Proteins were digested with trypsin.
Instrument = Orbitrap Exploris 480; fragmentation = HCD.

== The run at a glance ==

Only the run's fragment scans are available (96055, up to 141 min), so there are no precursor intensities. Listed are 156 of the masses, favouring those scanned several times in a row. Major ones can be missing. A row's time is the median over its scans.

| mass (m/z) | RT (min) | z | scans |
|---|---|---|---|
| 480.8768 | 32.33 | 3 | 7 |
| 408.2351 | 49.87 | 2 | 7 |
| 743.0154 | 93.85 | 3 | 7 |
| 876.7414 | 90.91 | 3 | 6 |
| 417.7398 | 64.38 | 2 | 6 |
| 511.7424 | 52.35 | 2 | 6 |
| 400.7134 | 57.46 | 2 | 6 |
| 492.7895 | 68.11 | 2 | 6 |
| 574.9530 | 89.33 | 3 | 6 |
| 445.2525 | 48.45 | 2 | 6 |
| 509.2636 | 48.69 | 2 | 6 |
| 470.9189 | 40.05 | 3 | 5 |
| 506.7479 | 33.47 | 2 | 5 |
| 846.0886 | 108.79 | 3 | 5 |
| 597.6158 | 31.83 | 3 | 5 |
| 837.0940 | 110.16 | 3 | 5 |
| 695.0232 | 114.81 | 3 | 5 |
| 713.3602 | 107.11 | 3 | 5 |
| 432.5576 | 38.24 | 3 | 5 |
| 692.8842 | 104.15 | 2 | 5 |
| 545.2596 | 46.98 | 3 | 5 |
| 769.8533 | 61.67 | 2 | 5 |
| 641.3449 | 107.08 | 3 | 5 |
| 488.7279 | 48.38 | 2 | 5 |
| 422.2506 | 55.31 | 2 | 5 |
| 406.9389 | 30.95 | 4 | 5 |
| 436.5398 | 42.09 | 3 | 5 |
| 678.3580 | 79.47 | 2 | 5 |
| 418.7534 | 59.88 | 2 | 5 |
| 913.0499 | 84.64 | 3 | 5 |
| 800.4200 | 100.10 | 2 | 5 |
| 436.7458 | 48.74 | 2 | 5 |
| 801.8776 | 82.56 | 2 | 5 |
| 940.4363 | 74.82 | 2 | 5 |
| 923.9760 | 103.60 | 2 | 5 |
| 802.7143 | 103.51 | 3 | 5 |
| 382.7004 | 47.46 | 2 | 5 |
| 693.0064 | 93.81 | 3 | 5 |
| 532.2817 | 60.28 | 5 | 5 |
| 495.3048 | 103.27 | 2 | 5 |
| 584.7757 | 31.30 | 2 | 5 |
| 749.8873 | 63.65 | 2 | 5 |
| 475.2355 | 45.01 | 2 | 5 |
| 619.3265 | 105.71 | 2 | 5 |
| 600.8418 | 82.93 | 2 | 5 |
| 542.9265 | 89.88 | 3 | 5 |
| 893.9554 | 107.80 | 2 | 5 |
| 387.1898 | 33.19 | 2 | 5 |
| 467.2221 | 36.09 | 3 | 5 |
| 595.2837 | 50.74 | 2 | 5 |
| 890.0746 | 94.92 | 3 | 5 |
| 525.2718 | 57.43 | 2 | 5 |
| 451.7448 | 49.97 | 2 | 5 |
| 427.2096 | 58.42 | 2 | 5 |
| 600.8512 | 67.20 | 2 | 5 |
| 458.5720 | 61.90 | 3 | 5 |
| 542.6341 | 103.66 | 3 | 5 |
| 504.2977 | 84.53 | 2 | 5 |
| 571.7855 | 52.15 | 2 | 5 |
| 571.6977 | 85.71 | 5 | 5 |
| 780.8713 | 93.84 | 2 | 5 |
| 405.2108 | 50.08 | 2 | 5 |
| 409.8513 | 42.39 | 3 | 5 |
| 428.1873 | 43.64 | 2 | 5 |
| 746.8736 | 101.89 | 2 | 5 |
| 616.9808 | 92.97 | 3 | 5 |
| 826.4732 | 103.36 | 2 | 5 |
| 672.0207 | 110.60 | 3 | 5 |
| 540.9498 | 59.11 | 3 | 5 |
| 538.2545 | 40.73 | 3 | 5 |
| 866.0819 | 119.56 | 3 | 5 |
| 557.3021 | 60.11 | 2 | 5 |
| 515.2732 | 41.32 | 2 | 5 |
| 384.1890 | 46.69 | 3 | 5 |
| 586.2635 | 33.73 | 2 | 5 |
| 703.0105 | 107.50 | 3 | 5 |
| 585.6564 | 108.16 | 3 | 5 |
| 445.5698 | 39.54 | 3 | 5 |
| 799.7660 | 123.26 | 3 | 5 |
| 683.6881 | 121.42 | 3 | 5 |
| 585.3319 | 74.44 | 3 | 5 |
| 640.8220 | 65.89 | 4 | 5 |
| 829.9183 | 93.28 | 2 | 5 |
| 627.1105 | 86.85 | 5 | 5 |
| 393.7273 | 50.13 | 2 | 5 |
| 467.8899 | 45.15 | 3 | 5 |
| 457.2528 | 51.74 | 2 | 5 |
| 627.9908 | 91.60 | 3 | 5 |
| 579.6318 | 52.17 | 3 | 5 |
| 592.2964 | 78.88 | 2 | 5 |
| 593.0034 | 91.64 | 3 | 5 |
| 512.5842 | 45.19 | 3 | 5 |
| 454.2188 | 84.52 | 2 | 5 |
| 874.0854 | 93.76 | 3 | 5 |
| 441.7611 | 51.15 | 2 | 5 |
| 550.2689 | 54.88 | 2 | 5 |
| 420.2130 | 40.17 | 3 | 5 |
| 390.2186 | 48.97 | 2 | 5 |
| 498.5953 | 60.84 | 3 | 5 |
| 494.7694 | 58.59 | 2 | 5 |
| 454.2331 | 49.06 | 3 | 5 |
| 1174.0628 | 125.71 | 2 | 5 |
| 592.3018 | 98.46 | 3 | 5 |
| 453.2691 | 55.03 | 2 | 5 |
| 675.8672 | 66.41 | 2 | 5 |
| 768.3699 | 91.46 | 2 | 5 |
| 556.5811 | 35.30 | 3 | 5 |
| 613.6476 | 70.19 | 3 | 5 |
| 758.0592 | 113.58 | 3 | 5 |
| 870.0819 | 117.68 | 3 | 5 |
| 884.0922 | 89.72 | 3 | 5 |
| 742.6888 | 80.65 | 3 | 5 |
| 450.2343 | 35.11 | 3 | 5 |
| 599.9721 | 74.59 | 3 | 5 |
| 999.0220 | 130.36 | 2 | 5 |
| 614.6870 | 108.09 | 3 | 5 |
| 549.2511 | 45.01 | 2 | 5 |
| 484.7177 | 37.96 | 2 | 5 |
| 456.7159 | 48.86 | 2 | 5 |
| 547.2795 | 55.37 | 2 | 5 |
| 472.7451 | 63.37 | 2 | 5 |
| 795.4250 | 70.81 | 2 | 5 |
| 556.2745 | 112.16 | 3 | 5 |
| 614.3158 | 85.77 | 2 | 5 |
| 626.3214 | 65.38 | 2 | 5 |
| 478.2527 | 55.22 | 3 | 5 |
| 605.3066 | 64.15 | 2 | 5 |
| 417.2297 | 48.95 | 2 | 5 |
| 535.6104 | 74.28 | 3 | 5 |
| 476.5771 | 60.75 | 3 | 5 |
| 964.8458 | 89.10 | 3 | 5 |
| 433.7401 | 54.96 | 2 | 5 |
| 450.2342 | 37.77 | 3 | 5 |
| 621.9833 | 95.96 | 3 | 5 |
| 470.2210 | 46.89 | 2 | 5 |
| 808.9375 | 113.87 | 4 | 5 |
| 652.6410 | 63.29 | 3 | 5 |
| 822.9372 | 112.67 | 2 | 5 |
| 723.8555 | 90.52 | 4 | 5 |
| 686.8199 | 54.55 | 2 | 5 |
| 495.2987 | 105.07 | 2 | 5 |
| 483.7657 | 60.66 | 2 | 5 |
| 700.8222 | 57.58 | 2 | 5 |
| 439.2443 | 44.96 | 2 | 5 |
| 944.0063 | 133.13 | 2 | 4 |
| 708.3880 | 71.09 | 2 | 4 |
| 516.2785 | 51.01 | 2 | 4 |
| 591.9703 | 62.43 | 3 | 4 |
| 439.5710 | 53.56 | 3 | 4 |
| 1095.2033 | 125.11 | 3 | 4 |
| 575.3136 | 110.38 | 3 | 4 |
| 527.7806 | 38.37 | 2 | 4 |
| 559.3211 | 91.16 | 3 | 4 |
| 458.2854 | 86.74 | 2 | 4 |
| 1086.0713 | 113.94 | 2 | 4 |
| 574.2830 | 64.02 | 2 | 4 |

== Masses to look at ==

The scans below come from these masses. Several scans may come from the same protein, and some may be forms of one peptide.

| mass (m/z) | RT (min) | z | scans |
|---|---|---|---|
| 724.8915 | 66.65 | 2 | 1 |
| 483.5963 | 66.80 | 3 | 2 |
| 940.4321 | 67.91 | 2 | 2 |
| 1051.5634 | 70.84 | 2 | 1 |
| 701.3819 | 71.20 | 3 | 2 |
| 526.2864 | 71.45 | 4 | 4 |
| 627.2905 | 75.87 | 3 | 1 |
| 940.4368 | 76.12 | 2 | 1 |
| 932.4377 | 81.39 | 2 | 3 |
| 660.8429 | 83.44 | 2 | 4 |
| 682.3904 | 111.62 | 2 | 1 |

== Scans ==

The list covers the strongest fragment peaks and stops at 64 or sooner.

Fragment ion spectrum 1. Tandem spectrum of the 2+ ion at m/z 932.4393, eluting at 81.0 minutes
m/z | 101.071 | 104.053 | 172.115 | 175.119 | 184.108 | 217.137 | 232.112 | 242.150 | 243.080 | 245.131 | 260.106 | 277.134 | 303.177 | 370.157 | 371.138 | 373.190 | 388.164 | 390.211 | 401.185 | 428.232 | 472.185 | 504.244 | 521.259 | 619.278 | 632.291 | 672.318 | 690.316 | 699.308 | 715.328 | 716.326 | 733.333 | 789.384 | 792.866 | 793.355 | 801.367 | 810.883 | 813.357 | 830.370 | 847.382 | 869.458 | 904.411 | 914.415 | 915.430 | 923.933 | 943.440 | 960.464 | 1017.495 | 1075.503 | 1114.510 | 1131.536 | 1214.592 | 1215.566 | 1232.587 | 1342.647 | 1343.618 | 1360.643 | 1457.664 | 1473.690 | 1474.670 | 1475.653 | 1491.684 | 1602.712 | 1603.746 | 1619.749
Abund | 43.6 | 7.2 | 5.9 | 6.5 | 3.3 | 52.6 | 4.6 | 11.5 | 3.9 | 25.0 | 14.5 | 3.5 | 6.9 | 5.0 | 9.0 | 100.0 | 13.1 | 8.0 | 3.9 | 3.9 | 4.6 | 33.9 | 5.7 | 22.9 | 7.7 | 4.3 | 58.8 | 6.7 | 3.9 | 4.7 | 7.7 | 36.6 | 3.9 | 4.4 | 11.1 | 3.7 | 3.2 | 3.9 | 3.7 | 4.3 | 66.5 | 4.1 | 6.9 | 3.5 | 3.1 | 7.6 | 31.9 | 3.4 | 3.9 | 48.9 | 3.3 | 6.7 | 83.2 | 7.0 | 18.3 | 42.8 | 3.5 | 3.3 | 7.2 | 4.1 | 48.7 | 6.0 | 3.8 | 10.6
Ranking:
#1 MIQMQTNLDVADNSGAR | almost certain
From: Large ribosomal subunit protein uL14 (rplN, Q1MID1, Rhizobium johnstonii)
Fragment assignments: {"immonium Q": 101.071, "immonium M": 104.053, "y1": 175.119, "a2": 217.137, "internal-QM-CO": 232.112, "internal-IQ": 242.150, "b2": 245.131, "internal-QM": 260.106, "y3": 303.177, "b3": 373.190, "internal-QMQ": 388.164, "y4": 390.211, "y6": 619.278, "b5": 632.291, "y7": 690.316, "b6-H2O": 715.328, "b6": 733.333, "y8": 789.384, "y15-H2O^2": 801.367, "b7": 847.382, "y9": 904.411, "p-NH3^2": 923.933, "b8-NH3": 943.440, "b8": 960.464, "y10": 1017.495, "y11-NH3": 1114.510, "y11": 1131.536, "y12-NH3": 1215.566, "y12": 1232.587, "y13-H2O": 1342.647, "b13": 1474.670, "y14": 1491.684, "y15-NH3": 1602.712, "y15": 1619.749}

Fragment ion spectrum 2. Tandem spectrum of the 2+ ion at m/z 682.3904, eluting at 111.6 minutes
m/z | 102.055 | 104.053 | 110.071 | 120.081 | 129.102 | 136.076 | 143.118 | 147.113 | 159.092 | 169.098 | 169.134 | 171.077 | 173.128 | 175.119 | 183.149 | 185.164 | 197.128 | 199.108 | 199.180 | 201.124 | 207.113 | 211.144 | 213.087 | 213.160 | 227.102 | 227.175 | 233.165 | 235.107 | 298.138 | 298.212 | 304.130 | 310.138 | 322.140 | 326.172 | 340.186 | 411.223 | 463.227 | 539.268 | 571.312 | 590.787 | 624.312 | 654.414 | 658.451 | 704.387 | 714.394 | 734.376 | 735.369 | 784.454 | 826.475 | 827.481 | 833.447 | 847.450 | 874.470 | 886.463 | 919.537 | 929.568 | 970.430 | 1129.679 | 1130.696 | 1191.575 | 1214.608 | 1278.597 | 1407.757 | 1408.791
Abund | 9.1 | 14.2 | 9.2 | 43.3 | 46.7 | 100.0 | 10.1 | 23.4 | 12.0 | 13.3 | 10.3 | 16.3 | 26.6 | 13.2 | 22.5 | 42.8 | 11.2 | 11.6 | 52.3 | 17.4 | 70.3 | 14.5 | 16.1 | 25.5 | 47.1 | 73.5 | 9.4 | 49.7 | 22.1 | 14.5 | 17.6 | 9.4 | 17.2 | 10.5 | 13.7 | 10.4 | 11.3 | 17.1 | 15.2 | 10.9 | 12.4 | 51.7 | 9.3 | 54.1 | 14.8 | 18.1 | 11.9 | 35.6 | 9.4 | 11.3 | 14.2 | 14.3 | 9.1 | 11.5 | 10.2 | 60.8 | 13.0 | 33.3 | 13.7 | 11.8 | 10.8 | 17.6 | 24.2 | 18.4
Ranking:
#1 YASIGDVIVVSIK | more likely than not
#2 YASLPNIMKAKK | less likely
From: Large ribosomal subunit protein uL14 (rplN, Q1MID1, Rhizobium johnstonii), if the peptide is right
Fragment assignments, taking the likeliest candidate: {"y1-H2O": 129.102, "immonium Y": 136.076, "y1": 147.113, "a2": 207.113, "b2": 235.107, "b3-H2O": 304.130, "b3": 322.140, "y6": 658.451, "y9": 929.568, "y11": 1129.679}
Likely interfering peptide: VLAATDPVSGGPM[Oxidation]VDMILDK/3 at m/z 682.35, with b2 213.160, b6 571.312, y6 734.376, y7 833.447, y11 1191.575

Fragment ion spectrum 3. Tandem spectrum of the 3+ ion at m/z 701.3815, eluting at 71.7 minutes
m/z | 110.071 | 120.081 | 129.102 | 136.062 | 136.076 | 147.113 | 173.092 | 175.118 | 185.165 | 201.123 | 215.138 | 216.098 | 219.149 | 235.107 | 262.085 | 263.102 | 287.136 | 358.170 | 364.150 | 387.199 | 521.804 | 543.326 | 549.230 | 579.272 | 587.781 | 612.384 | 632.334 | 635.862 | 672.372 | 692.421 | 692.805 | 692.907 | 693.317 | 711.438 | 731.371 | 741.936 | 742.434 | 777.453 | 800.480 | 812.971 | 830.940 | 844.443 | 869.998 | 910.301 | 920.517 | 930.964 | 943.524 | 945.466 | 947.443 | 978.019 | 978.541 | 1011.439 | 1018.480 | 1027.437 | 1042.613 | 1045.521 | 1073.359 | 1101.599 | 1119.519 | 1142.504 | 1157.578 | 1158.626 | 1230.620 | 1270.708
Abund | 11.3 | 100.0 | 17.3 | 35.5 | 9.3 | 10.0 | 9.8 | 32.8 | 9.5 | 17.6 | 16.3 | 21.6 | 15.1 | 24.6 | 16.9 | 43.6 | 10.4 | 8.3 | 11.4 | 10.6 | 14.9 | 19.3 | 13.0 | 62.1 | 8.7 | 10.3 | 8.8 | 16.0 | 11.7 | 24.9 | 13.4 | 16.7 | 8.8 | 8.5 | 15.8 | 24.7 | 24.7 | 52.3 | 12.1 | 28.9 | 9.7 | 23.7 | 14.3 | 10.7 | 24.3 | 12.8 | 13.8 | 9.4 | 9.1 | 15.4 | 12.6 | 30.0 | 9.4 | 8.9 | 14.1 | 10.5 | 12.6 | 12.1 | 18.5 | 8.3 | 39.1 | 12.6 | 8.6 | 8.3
Ranking:
#1 FDTNAAVLIDNKKEPIGTR | almost certain
From: Large ribosomal subunit protein uL14 (rplN, Q1MID1, Rhizobium johnstonii)
Fragment assignments: {"immonium F": 120.081, "y1": 175.118, "a2": 235.107, "b2": 263.102, "internal-TNA": 287.136, "internal-DNK": 358.170, "b3": 364.150, "y9^2": 521.804, "y5": 543.326, "b5": 549.230, "y11^2": 635.862, "y6": 672.372, "y13^2": 741.936, "y13^2 13C": 742.434, "y14^2": 777.453, "y15^2": 812.971, "y16^2": 869.998, "y17^2": 920.517, "y18^2": 978.019, "y11": 1270.708}

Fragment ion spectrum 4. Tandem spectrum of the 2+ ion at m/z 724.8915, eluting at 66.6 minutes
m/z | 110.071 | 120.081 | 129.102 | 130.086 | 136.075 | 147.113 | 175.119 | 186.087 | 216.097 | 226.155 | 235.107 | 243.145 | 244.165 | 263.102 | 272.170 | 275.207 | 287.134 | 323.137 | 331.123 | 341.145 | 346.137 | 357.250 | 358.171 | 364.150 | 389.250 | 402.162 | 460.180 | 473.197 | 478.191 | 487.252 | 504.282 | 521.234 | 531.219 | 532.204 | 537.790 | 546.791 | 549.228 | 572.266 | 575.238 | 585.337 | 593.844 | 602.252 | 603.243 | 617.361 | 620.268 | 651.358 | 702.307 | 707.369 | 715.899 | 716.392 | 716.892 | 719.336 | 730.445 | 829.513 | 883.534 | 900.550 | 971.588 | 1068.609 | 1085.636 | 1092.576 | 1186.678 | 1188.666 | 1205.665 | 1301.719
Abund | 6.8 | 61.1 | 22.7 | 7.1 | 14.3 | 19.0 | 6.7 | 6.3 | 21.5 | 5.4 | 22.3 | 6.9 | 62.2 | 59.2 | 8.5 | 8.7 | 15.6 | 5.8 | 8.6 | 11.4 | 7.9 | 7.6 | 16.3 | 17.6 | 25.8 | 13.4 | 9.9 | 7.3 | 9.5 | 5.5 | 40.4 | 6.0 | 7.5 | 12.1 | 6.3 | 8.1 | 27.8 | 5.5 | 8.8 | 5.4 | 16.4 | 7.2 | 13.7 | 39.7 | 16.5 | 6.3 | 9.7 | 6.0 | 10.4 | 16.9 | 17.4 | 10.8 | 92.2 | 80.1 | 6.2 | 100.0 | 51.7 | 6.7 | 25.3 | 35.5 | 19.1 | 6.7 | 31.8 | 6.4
Compared with scan 3, this peptide measures about 653.35 Da lighter. The peaks in common include scan 3's b2, b3 and b5. Shifted by that mass, divided by the ion's charge: scan 3's y11 to 617.361 (y5 here), y17^2 to 593.844 (y11^2 here), y18^2 to 651.358 (y12^2 here).
Ranking:
#1 FDTNAAVLIDNKK | almost certain
From: Large ribosomal subunit protein uL14 (rplN, Q1MID1, Rhizobium johnstonii)
Fragment assignments: {"immonium F": 120.081, "y1-H2O": 129.102, "y1-NH3": 130.086, "y1": 147.113, "internal-NA": 186.087, "internal-TN": 216.097, "a2": 235.107, "internal-NK": 243.145, "b2": 263.102, "y2": 275.207, "internal-TNA": 287.134, "internal-DTN": 331.123, "b3-H2O": 346.137, "internal-DNK": 358.171, "b3": 364.150, "y3": 389.250, "internal-DTNA": 402.162, "b4-H2O": 460.180, "b4": 478.191, "y4-NH3": 487.252, "y4": 504.282, "a5": 521.234, "b5-H2O": 531.219, "b5-NH3": 532.204, "b5": 549.228, "y11^2": 593.844, "b6-H2O": 602.252, "b6-NH3": 603.243, "y5": 617.361, "b6": 620.268, "y12^2": 651.358, "b7-NH3": 702.307, "b7": 719.336, "y6": 730.445, "y7": 829.513, "y8": 900.550, "y9": 971.588, "y10-NH3": 1068.609, "y10": 1085.636, "y11": 1186.678}

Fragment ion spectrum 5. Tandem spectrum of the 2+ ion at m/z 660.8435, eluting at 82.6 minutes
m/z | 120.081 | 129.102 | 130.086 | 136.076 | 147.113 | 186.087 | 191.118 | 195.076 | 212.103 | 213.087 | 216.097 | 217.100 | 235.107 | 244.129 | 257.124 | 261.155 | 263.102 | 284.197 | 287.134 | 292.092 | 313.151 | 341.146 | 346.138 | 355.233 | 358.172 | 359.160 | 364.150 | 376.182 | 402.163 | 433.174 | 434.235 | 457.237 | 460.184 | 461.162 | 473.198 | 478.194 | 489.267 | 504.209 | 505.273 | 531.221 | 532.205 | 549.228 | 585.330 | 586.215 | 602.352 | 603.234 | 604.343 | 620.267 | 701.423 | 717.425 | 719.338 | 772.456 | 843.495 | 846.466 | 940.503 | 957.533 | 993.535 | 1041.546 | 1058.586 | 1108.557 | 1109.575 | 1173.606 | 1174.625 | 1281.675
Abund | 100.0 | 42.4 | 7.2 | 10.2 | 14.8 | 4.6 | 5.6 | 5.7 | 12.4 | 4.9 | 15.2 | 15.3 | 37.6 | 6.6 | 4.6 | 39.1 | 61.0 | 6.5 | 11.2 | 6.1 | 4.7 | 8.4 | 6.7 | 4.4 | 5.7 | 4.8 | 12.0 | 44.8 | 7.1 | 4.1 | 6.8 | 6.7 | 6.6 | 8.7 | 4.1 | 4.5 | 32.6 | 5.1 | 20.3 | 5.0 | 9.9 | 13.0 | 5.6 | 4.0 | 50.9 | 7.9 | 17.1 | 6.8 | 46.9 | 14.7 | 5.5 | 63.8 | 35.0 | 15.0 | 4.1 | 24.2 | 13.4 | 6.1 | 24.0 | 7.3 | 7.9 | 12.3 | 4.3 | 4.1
Compared with scan 4, the neutral mass is about 128.10 Da lighter. The peaks in common include that scan's b2, b3, b4, b5, b6, b7 and y1. Moved by the same mass: scan 4's y3 to 261.155 (y2 here), y4 to 376.182 (y3 here), y5 to 489.267 (y4 here), y6 to 602.352 (y5 here), y7 to 701.423 (y6 here).
Ranking:
#1 FDTNAAVLIDNK | almost certain
From: Large ribosomal subunit protein uL14 (rplN, Q1MID1, Rhizobium johnstonii)
Fragment assignments: {"immonium F": 120.081, "y1-H2O": 129.102, "y1-NH3": 130.086, "y1": 147.113, "internal-NA": 186.087, "internal-TN": 216.097, "a2": 235.107, "y2-NH3": 244.129, "internal-NAA": 257.124, "y2": 261.155, "b2": 263.102, "internal-AVL": 284.197, "internal-TNA": 287.134, "b3-H2O": 346.138, "internal-AAVL": 355.233, "y3-H2O": 358.172, "y3-NH3": 359.160, "b3": 364.150, "y3": 376.182, "internal-DTNA": 402.163, "b4-H2O": 460.184, "b4-NH3": 461.162, "b4": 478.194, "y4": 489.267, "b5-H2O": 531.221, "b5-NH3": 532.205, "b5": 549.228, "y5-NH3": 585.330, "y5": 602.352, "b6-NH3": 603.234, "b6": 620.267, "y6": 701.423, "b7": 719.338, "y7": 772.456, "y8": 843.495, "y9-NH3": 940.503, "y9": 957.533, "y10-NH3": 1041.546, "y10": 1058.586, "y11": 1173.606}
Likely interfering peptide: NPDFELVATASR/2 at m/z 660.34, with b2 212.103, y4 434.235, y5 505.273, y6 604.343, y7 717.425, y8 846.466, y9 993.535, y10 1108.557

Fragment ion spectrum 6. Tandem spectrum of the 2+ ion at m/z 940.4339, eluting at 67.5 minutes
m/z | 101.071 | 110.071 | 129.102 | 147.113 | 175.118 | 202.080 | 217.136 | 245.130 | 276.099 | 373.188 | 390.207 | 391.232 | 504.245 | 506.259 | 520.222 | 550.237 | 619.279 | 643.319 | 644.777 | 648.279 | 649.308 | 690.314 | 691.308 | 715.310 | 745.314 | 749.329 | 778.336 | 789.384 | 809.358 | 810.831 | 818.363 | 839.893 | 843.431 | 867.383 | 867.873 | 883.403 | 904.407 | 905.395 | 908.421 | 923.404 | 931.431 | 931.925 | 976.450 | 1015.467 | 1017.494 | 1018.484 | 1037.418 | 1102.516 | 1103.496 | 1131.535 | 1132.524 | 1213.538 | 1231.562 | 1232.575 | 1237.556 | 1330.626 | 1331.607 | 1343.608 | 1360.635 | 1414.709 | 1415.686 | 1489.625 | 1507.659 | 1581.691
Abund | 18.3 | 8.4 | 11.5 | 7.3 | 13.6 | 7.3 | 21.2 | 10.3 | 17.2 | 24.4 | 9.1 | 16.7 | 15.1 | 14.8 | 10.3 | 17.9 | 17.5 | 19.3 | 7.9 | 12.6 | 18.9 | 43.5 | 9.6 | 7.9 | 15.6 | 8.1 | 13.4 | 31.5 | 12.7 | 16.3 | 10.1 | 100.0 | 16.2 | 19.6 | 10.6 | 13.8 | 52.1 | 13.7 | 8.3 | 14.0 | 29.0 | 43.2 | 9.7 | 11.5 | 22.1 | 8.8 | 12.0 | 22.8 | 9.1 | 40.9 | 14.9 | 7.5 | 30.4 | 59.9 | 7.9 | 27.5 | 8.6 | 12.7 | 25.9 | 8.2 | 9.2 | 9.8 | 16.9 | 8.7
Compared with scan 1, the neutral mass is about 15.99 Da heavier. Recurring here: that scan's y4, y6, y7, y8, y9, y10, y11 and y12. Shifted by that mass: that scan's b5 to 648.279, b6 to 749.329, b8 to 976.450, y14 to 1507.659.
Ranking:
#1 MIQM[Oxidation]QTNLDVADNSGAR | almost certain
From: Large ribosomal subunit protein uL14 (rplN, Q1MID1, Rhizobium johnstonii)
Fragment assignments: {"immonium Q": 101.071, "y1": 175.118, "internal-NS": 202.080, "a2": 217.136, "b2": 245.130, "internal-QM[Oxidation]": 276.099, "b3": 373.188, "y4": 390.207, "y5": 504.245, "b4": 520.222, "y6": 619.279, "b5": 648.279, "y7": 690.314, "b6": 749.329, "y8": 789.384, "y15-H2O^2": 809.358, "y15^2": 818.363, "y9": 904.407, "p-H2O^2": 931.431, "p-NH3^2": 931.925, "b8": 976.450, "y10": 1017.494, "y11": 1131.535, "y12": 1232.575, "y13-NH3": 1343.608, "y13": 1360.635, "y14": 1507.659}

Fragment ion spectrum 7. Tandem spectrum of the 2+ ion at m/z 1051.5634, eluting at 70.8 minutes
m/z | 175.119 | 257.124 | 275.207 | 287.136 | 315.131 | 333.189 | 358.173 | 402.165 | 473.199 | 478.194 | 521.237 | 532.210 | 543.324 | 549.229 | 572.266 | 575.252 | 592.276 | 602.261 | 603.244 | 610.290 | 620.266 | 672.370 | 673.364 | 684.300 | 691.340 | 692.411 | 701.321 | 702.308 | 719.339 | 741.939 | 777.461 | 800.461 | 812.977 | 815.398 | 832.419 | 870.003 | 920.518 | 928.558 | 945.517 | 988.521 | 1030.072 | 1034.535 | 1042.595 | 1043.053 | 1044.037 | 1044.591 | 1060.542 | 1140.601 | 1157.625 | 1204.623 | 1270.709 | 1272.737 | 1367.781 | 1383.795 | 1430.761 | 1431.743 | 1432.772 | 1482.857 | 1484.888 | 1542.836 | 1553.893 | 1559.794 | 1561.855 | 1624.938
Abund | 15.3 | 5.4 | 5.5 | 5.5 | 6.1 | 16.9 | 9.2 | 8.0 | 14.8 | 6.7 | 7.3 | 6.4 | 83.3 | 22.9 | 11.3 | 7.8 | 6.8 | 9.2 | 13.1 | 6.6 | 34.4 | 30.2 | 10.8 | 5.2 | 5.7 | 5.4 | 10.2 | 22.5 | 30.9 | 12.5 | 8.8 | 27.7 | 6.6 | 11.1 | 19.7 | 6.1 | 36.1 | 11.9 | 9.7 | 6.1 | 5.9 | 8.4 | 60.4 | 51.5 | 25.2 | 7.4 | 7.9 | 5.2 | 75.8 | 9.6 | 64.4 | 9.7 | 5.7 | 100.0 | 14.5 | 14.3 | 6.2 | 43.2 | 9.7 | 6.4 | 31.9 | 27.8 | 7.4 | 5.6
The same neutral mass as scan 3, in a different charge state. Recurring here: that scan's y5, y6, y11, y13^2, y14^2, y15^2, y16^2 and y17^2.
Ranking:
#1 FDTNAAVLIDNKKEPIGTR | almost certain
From: Large ribosomal subunit protein uL14 (rplN, Q1MID1, Rhizobium johnstonii)
Fragment assignments: {"y1": 175.119, "internal-NAA": 257.124, "internal-TNA": 287.136, "y3": 333.189, "internal-DNK": 358.173, "internal-DTNA": 402.165, "b4": 478.194, "a5": 521.237, "b5-NH3": 532.210, "y5": 543.324, "b5": 549.229, "a6": 592.276, "b6-H2O": 602.261, "b6-NH3": 603.244, "b6": 620.266, "y6": 672.370, "a7": 691.340, "y12^2": 692.411, "b7-H2O": 701.321, "b7-NH3": 702.308, "b7": 719.339, "y13^2": 741.939, "y14^2": 777.461, "y7": 800.461, "y15^2": 812.977, "b8-NH3": 815.398, "b8": 832.419, "y16^2": 870.003, "y17^2": 920.518, "y8": 928.558, "b9": 945.517, "y9": 1042.595, "p-NH3^2": 1043.053, "b10": 1060.542, "y10-NH3": 1140.601, "y10": 1157.625, "y11": 1270.709, "y12": 1383.795, "b13": 1430.761, "y13": 1482.857, "y14": 1553.893, "b14": 1559.794, "y15": 1624.938}

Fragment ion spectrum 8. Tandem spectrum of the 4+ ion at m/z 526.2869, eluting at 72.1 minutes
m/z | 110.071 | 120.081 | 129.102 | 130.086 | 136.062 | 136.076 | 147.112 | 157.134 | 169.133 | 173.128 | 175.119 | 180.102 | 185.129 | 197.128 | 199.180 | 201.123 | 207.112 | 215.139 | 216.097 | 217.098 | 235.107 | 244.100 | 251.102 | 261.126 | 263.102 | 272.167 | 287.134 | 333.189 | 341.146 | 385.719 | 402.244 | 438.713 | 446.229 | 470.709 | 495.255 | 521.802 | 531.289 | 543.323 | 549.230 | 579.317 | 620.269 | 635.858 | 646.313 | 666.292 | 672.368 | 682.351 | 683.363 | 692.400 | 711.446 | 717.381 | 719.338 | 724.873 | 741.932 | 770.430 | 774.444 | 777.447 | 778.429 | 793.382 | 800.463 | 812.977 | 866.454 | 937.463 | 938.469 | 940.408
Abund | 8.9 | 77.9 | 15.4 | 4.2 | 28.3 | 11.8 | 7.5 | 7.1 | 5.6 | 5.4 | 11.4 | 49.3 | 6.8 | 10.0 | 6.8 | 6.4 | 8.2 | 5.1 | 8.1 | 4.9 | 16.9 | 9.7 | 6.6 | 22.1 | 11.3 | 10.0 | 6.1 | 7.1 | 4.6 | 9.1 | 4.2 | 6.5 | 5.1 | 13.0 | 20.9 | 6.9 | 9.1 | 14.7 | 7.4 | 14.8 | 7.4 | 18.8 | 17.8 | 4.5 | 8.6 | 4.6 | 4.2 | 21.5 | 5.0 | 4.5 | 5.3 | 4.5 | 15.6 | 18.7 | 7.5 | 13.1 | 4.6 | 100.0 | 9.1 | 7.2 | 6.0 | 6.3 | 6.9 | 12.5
Same neutral mass as scan 3, in a different charge state and at about the same time. Recurring here: that scan's y1, y5, y6, y9^2, y11^2, y13^2, y14^2 and y15^2.
Ranking:
#1 FDTNAAVLIDNKKEPIGTR | almost certain
From: Large ribosomal subunit protein uL14 (rplN, Q1MID1, Rhizobium johnstonii)
Fragment assignments: {"immonium F": 120.081, "y1": 175.119, "a2": 235.107, "b2": 263.102, "y5^2": 272.167, "internal-TNA": 287.134, "y3": 333.189, "y9^2": 521.802, "y5": 543.323, "b5": 549.230, "y10^2": 579.317, "b6": 620.269, "y11^2": 635.858, "y6": 672.368, "y12^2": 692.400, "b7": 719.338, "y13^2": 741.932, "y14^2": 777.447, "y7": 800.463, "y15^2": 812.977}
Likely interfering peptide: LM[Oxidation]FDELNR/2 at m/z 527.25, with b2 261.126, y3 402.244, y4 531.289, y5 646.313, y6 793.382

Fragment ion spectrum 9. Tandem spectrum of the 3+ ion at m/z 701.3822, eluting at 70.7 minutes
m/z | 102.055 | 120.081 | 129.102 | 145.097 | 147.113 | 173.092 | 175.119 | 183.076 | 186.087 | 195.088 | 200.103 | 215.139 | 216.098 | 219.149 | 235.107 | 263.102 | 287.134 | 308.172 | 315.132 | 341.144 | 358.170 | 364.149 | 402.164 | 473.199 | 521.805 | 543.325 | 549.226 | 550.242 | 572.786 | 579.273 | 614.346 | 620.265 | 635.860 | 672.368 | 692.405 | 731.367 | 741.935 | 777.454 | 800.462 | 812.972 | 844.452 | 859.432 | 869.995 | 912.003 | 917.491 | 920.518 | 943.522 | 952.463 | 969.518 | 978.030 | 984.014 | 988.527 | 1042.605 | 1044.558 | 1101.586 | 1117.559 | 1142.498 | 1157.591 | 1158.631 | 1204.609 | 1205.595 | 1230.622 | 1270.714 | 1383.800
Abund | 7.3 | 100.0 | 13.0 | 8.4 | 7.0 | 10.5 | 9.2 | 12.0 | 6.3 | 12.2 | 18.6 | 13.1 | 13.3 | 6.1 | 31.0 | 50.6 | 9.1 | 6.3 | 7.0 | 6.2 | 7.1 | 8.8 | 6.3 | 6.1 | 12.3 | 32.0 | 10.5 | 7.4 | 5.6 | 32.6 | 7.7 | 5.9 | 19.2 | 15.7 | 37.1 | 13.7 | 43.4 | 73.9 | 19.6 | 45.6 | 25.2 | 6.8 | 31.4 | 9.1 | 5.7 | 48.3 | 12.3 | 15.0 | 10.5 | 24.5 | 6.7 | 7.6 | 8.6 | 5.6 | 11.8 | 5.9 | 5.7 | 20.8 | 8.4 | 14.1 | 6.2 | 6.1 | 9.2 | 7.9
The same precursor as scan 3. The peaks in common include scan 3's y11, y11^2, y13^2, y14^2, y15^2, y16^2, y17^2 and y18^2.
Ranking:
#1 FDTNAAVLIDNKKEPIGTR | almost certain
From: Large ribosomal subunit protein uL14 (rplN, Q1MID1, Rhizobium johnstonii)
Fragment assignments: {"immonium E": 102.055, "immonium F": 120.081, "y1": 175.119, "internal-NA": 186.087, "internal-TN": 216.098, "a2": 235.107, "b2": 263.102, "internal-TNA": 287.134, "internal-DNK": 358.170, "b3": 364.149, "internal-DTNA": 402.164, "y9^2": 521.805, "y5": 543.325, "b5": 549.226, "b6": 620.265, "y11^2": 635.860, "y6": 672.368, "y12^2": 692.405, "y13^2": 741.935, "y14^2": 777.454, "y7": 800.462, "y15^2": 812.972, "y16^2": 869.995, "y17-NH3^2": 912.003, "y17^2": 920.518, "y18-NH3^2": 969.518, "y18^2": 978.030, "y9": 1042.605, "y11": 1270.714, "y12": 1383.800}
Likely interfering peptide: AQDATNANLSEADIDALDKK/3 at m/z 701.68, with y1 147.113, b2 200.103, b3 315.132, y8 917.491, y9 988.527, y11 1204.609

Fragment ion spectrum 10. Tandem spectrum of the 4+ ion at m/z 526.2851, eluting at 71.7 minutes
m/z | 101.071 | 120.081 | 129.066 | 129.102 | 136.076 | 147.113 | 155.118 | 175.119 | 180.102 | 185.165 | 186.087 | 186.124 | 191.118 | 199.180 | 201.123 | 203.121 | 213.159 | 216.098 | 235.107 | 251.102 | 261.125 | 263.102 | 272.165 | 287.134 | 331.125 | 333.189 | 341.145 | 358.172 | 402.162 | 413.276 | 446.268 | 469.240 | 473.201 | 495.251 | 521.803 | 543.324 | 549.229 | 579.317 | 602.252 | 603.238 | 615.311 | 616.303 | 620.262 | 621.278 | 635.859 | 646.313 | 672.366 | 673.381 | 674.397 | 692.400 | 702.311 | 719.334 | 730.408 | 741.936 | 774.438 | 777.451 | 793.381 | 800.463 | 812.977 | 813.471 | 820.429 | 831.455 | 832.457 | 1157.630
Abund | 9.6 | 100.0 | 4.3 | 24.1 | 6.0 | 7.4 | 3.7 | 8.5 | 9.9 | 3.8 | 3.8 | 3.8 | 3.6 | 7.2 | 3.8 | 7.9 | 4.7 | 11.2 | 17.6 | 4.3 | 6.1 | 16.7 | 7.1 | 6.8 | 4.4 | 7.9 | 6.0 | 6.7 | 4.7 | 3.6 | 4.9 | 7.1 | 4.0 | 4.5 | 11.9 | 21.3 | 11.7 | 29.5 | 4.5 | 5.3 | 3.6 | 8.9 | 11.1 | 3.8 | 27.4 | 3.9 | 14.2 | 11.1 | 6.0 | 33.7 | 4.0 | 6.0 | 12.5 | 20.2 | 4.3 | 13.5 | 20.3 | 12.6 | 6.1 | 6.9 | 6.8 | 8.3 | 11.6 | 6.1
The same neutral mass as scan 7, at another charge. Shared peaks include that scan's y5, y6, y7, y10, y12^2, y13^2, y14^2 and y15^2.
Ranking:
#1 FDTNAAVLIDNKKEPIGTR | almost certain
From: Large ribosomal subunit protein uL14 (rplN, Q1MID1, Rhizobium johnstonii)
Fragment assignments: {"immonium F": 120.081, "y1": 175.119, "internal-VL-CO": 185.165, "internal-NA": 186.087, "internal-VL": 213.159, "internal-TN": 216.098, "a2": 235.107, "b2": 263.102, "y5^2": 272.165, "internal-TNA": 287.134, "internal-DTN": 331.125, "y3": 333.189, "internal-DNK": 358.172, "internal-DTNA": 402.162, "y4": 446.268, "y9^2": 521.803, "y5": 543.324, "b5": 549.229, "y10^2": 579.317, "b6-H2O": 602.252, "b6-NH3": 603.238, "b6": 620.262, "y11^2": 635.859, "y6": 672.366, "y12^2": 692.400, "b7-NH3": 702.311, "b7": 719.334, "y13^2": 741.936, "y14^2": 777.451, "y7": 800.463, "y15^2": 812.977, "y15^2 13C": 813.471, "y10": 1157.630}

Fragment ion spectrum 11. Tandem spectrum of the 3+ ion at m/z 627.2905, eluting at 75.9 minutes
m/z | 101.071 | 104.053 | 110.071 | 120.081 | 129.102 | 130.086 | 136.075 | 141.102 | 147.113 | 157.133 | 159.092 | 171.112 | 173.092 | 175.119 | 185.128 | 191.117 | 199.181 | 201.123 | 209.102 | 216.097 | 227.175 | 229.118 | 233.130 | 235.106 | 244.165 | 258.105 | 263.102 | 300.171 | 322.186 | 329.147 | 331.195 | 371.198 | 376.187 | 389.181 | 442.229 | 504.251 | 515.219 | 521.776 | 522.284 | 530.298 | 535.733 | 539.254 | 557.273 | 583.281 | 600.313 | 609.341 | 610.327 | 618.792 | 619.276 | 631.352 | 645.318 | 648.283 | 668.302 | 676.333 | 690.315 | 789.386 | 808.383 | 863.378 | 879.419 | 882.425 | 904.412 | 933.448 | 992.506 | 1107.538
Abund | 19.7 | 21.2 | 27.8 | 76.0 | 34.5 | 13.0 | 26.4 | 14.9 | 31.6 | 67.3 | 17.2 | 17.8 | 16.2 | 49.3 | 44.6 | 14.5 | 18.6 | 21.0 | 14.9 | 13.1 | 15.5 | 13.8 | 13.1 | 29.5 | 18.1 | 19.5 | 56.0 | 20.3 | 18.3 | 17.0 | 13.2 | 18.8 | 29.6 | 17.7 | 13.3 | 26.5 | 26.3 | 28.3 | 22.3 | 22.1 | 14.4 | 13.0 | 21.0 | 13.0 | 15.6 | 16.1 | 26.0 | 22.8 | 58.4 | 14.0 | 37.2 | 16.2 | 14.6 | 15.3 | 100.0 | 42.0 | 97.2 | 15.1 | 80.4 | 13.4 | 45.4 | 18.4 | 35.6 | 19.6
The same neutral mass as scan 6, in a different charge state, but 8 min later. A modification may sit on another residue here, which would move the fragments between the two sites. Recurring here: scan 6's b5, y1, y5, y6, y7, y8 and y9.
Ranking:
#1 M[Oxidation]IQMQTNLDVADNSGAR | highly likely
#2 MIQM[Oxidation]QTNLDVADNSGAR | less likely
From: Large ribosomal subunit protein uL14 (rplN, Q1MID1, Rhizobium johnstonii)
Fragment assignments, taking the likeliest candidate: {"immonium Q": 101.071, "immonium M": 104.053, "y1": 175.119, "internal-SGA": 216.097, "a2": 233.130, "b3": 389.181, "internal-NLDV": 442.229, "y5": 504.251, "y11-H2O^2": 557.273, "y6": 619.276, "b5": 648.283, "y7": 690.315, "y8": 789.386, "b7": 863.378, "y9": 904.412}
Likely interfering peptide: FDLAYDGTGPAK/2 at m/z 627.81, with y1 147.113, b2 263.102, b3 376.187, y7 645.318, y8 808.383, y9 879.419, y10 992.506

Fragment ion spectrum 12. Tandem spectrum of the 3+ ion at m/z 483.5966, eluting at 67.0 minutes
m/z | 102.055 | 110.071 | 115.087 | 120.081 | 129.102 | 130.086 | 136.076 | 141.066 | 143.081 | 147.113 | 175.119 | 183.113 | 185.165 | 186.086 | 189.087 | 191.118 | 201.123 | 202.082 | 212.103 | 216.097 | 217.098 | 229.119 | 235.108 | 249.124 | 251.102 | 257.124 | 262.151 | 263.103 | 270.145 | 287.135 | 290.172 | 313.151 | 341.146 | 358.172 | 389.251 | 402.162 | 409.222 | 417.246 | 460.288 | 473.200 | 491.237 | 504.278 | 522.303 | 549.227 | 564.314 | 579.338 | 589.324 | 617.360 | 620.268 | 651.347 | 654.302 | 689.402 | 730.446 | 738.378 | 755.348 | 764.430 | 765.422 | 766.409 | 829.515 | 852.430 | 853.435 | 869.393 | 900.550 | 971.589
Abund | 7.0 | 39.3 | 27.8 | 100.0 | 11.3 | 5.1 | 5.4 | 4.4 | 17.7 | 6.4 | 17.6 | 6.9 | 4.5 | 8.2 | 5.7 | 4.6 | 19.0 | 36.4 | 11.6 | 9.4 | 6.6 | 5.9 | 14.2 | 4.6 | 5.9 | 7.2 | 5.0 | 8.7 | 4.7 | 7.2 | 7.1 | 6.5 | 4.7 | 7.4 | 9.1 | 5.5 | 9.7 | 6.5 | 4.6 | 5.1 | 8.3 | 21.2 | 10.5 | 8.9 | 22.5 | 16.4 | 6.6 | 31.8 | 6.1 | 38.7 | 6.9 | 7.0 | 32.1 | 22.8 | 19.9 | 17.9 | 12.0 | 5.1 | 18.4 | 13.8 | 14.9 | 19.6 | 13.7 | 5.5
Same neutral mass as scan 4, in a different charge state and at about the same time. The peaks in common include scan 4's y1, y3, y4, y5, y6, y7, y8 and y9.
Ranking:
#1 FDTNAAVLIDNKK | almost certain
From: Large ribosomal subunit protein uL14 (rplN, Q1MID1, Rhizobium johnstonii)
Fragment assignments: {"immonium F": 120.081, "y1-H2O": 129.102, "y1-NH3": 130.086, "y1": 147.113, "a2": 235.108, "internal-NAA": 257.124, "b2": 263.103, "internal-TNA": 287.135, "internal-DNK": 358.172, "y3": 389.251, "internal-DTNA": 402.162, "y4": 504.278, "b5": 549.227, "y5": 617.360, "b6": 620.268, "y6": 730.446, "y7": 829.515, "y8": 900.550, "y9": 971.589}

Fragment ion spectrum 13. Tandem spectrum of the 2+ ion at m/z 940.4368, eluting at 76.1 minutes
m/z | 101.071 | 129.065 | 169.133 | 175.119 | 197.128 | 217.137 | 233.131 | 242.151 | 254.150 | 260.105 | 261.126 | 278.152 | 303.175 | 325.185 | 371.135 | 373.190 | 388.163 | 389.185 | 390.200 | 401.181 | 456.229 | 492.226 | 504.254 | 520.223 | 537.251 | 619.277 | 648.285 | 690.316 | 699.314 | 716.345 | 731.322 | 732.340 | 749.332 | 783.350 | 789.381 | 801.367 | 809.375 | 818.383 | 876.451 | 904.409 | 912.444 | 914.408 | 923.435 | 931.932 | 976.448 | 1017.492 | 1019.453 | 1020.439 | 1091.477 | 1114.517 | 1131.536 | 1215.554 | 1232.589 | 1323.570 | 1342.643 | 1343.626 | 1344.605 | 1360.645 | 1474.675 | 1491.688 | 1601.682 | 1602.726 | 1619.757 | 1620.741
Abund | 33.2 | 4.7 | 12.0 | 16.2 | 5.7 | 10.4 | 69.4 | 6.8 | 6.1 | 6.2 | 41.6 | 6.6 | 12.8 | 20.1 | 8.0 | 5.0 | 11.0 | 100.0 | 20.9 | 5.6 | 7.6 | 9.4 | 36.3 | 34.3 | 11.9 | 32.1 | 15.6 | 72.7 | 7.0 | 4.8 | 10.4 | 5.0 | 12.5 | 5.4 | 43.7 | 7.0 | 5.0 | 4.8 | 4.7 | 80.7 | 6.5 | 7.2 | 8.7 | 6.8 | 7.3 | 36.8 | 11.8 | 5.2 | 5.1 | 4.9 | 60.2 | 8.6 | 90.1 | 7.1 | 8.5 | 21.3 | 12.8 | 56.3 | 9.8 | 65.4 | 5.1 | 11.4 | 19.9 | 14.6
Same precursor as scan 6, but 9 min later. A modification may sit on another residue here, which would move the fragments between the two sites. Recurring here: that scan's y6, y7, y8, y9, y10, y11, y12 and y13.
Ranking:
#1 M[Oxidation]IQMQTNLDVADNSGAR | almost certain
From: Large ribosomal subunit protein uL14 (rplN, Q1MID1, Rhizobium johnstonii)
Fragment assignments: {"immonium Q": 101.071, "internal-GA": 129.065, "y1": 175.119, "b2-CH4SO": 197.128, "a2": 233.131, "internal-IQ": 242.151, "internal-QM": 260.105, "b2": 261.126, "y3": 303.175, "b3-CH4SO": 325.185, "internal-IQM": 373.190, "internal-QMQ": 388.163, "b3": 389.185, "b4-CH4SO": 456.229, "y5": 504.254, "b4": 520.223, "y6": 619.277, "b5": 648.285, "y7": 690.316, "b6-H2O": 731.322, "b6": 749.332, "y8": 789.381, "y15-H2O^2": 801.367, "y9": 904.409, "p-NH3^2": 931.932, "b8": 976.448, "y10": 1017.492, "b9": 1091.477, "y11-NH3": 1114.517, "y11": 1131.536, "y12-NH3": 1215.554, "y12": 1232.589, "y13-H2O": 1342.643, "y13-NH3": 1343.626, "y13": 1360.645, "y14-NH3": 1474.675, "y14": 1491.688, "y15-NH3": 1602.726, "y15": 1619.757}

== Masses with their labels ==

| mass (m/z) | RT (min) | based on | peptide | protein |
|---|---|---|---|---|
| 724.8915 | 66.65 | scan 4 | FDTNAAVLIDNKK | rplN |
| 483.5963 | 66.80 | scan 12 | FDTNAAVLIDNKK | rplN |
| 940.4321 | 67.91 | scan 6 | MIQM[Oxidation]QTNLDVADNSGAR | rplN |
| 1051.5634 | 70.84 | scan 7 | FDTNAAVLIDNKKEPIGTR | rplN |
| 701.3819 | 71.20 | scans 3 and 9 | FDTNAAVLIDNKKEPIGTR | rplN |
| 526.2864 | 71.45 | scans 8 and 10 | FDTNAAVLIDNKKEPIGTR | rplN |
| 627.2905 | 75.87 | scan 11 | M[Oxidation]IQMQTNLDVADNSGAR (site uncertain) | rplN |
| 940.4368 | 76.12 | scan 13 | M[Oxidation]IQMQTNLDVADNSGAR | rplN |
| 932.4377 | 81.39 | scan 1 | MIQMQTNLDVADNSGAR | rplN |
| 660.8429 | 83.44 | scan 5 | FDTNAAVLIDNK | rplN |
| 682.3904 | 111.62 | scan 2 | YASIGDVIVVSIK (uncertain) | rplN, if the peptide is right |

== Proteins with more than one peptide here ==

- Scans 1, 3, 4, 5, 6, 7, 8, 9, 10, 11, 12 and 13: 4 peptides of Large ribosomal subunit protein uL14 (rplN, Q1MID1, Rhizobium johnstonii). These scans cover residues 1-17 and 79-97 of its 122 residues. Scan 2 may belong here too.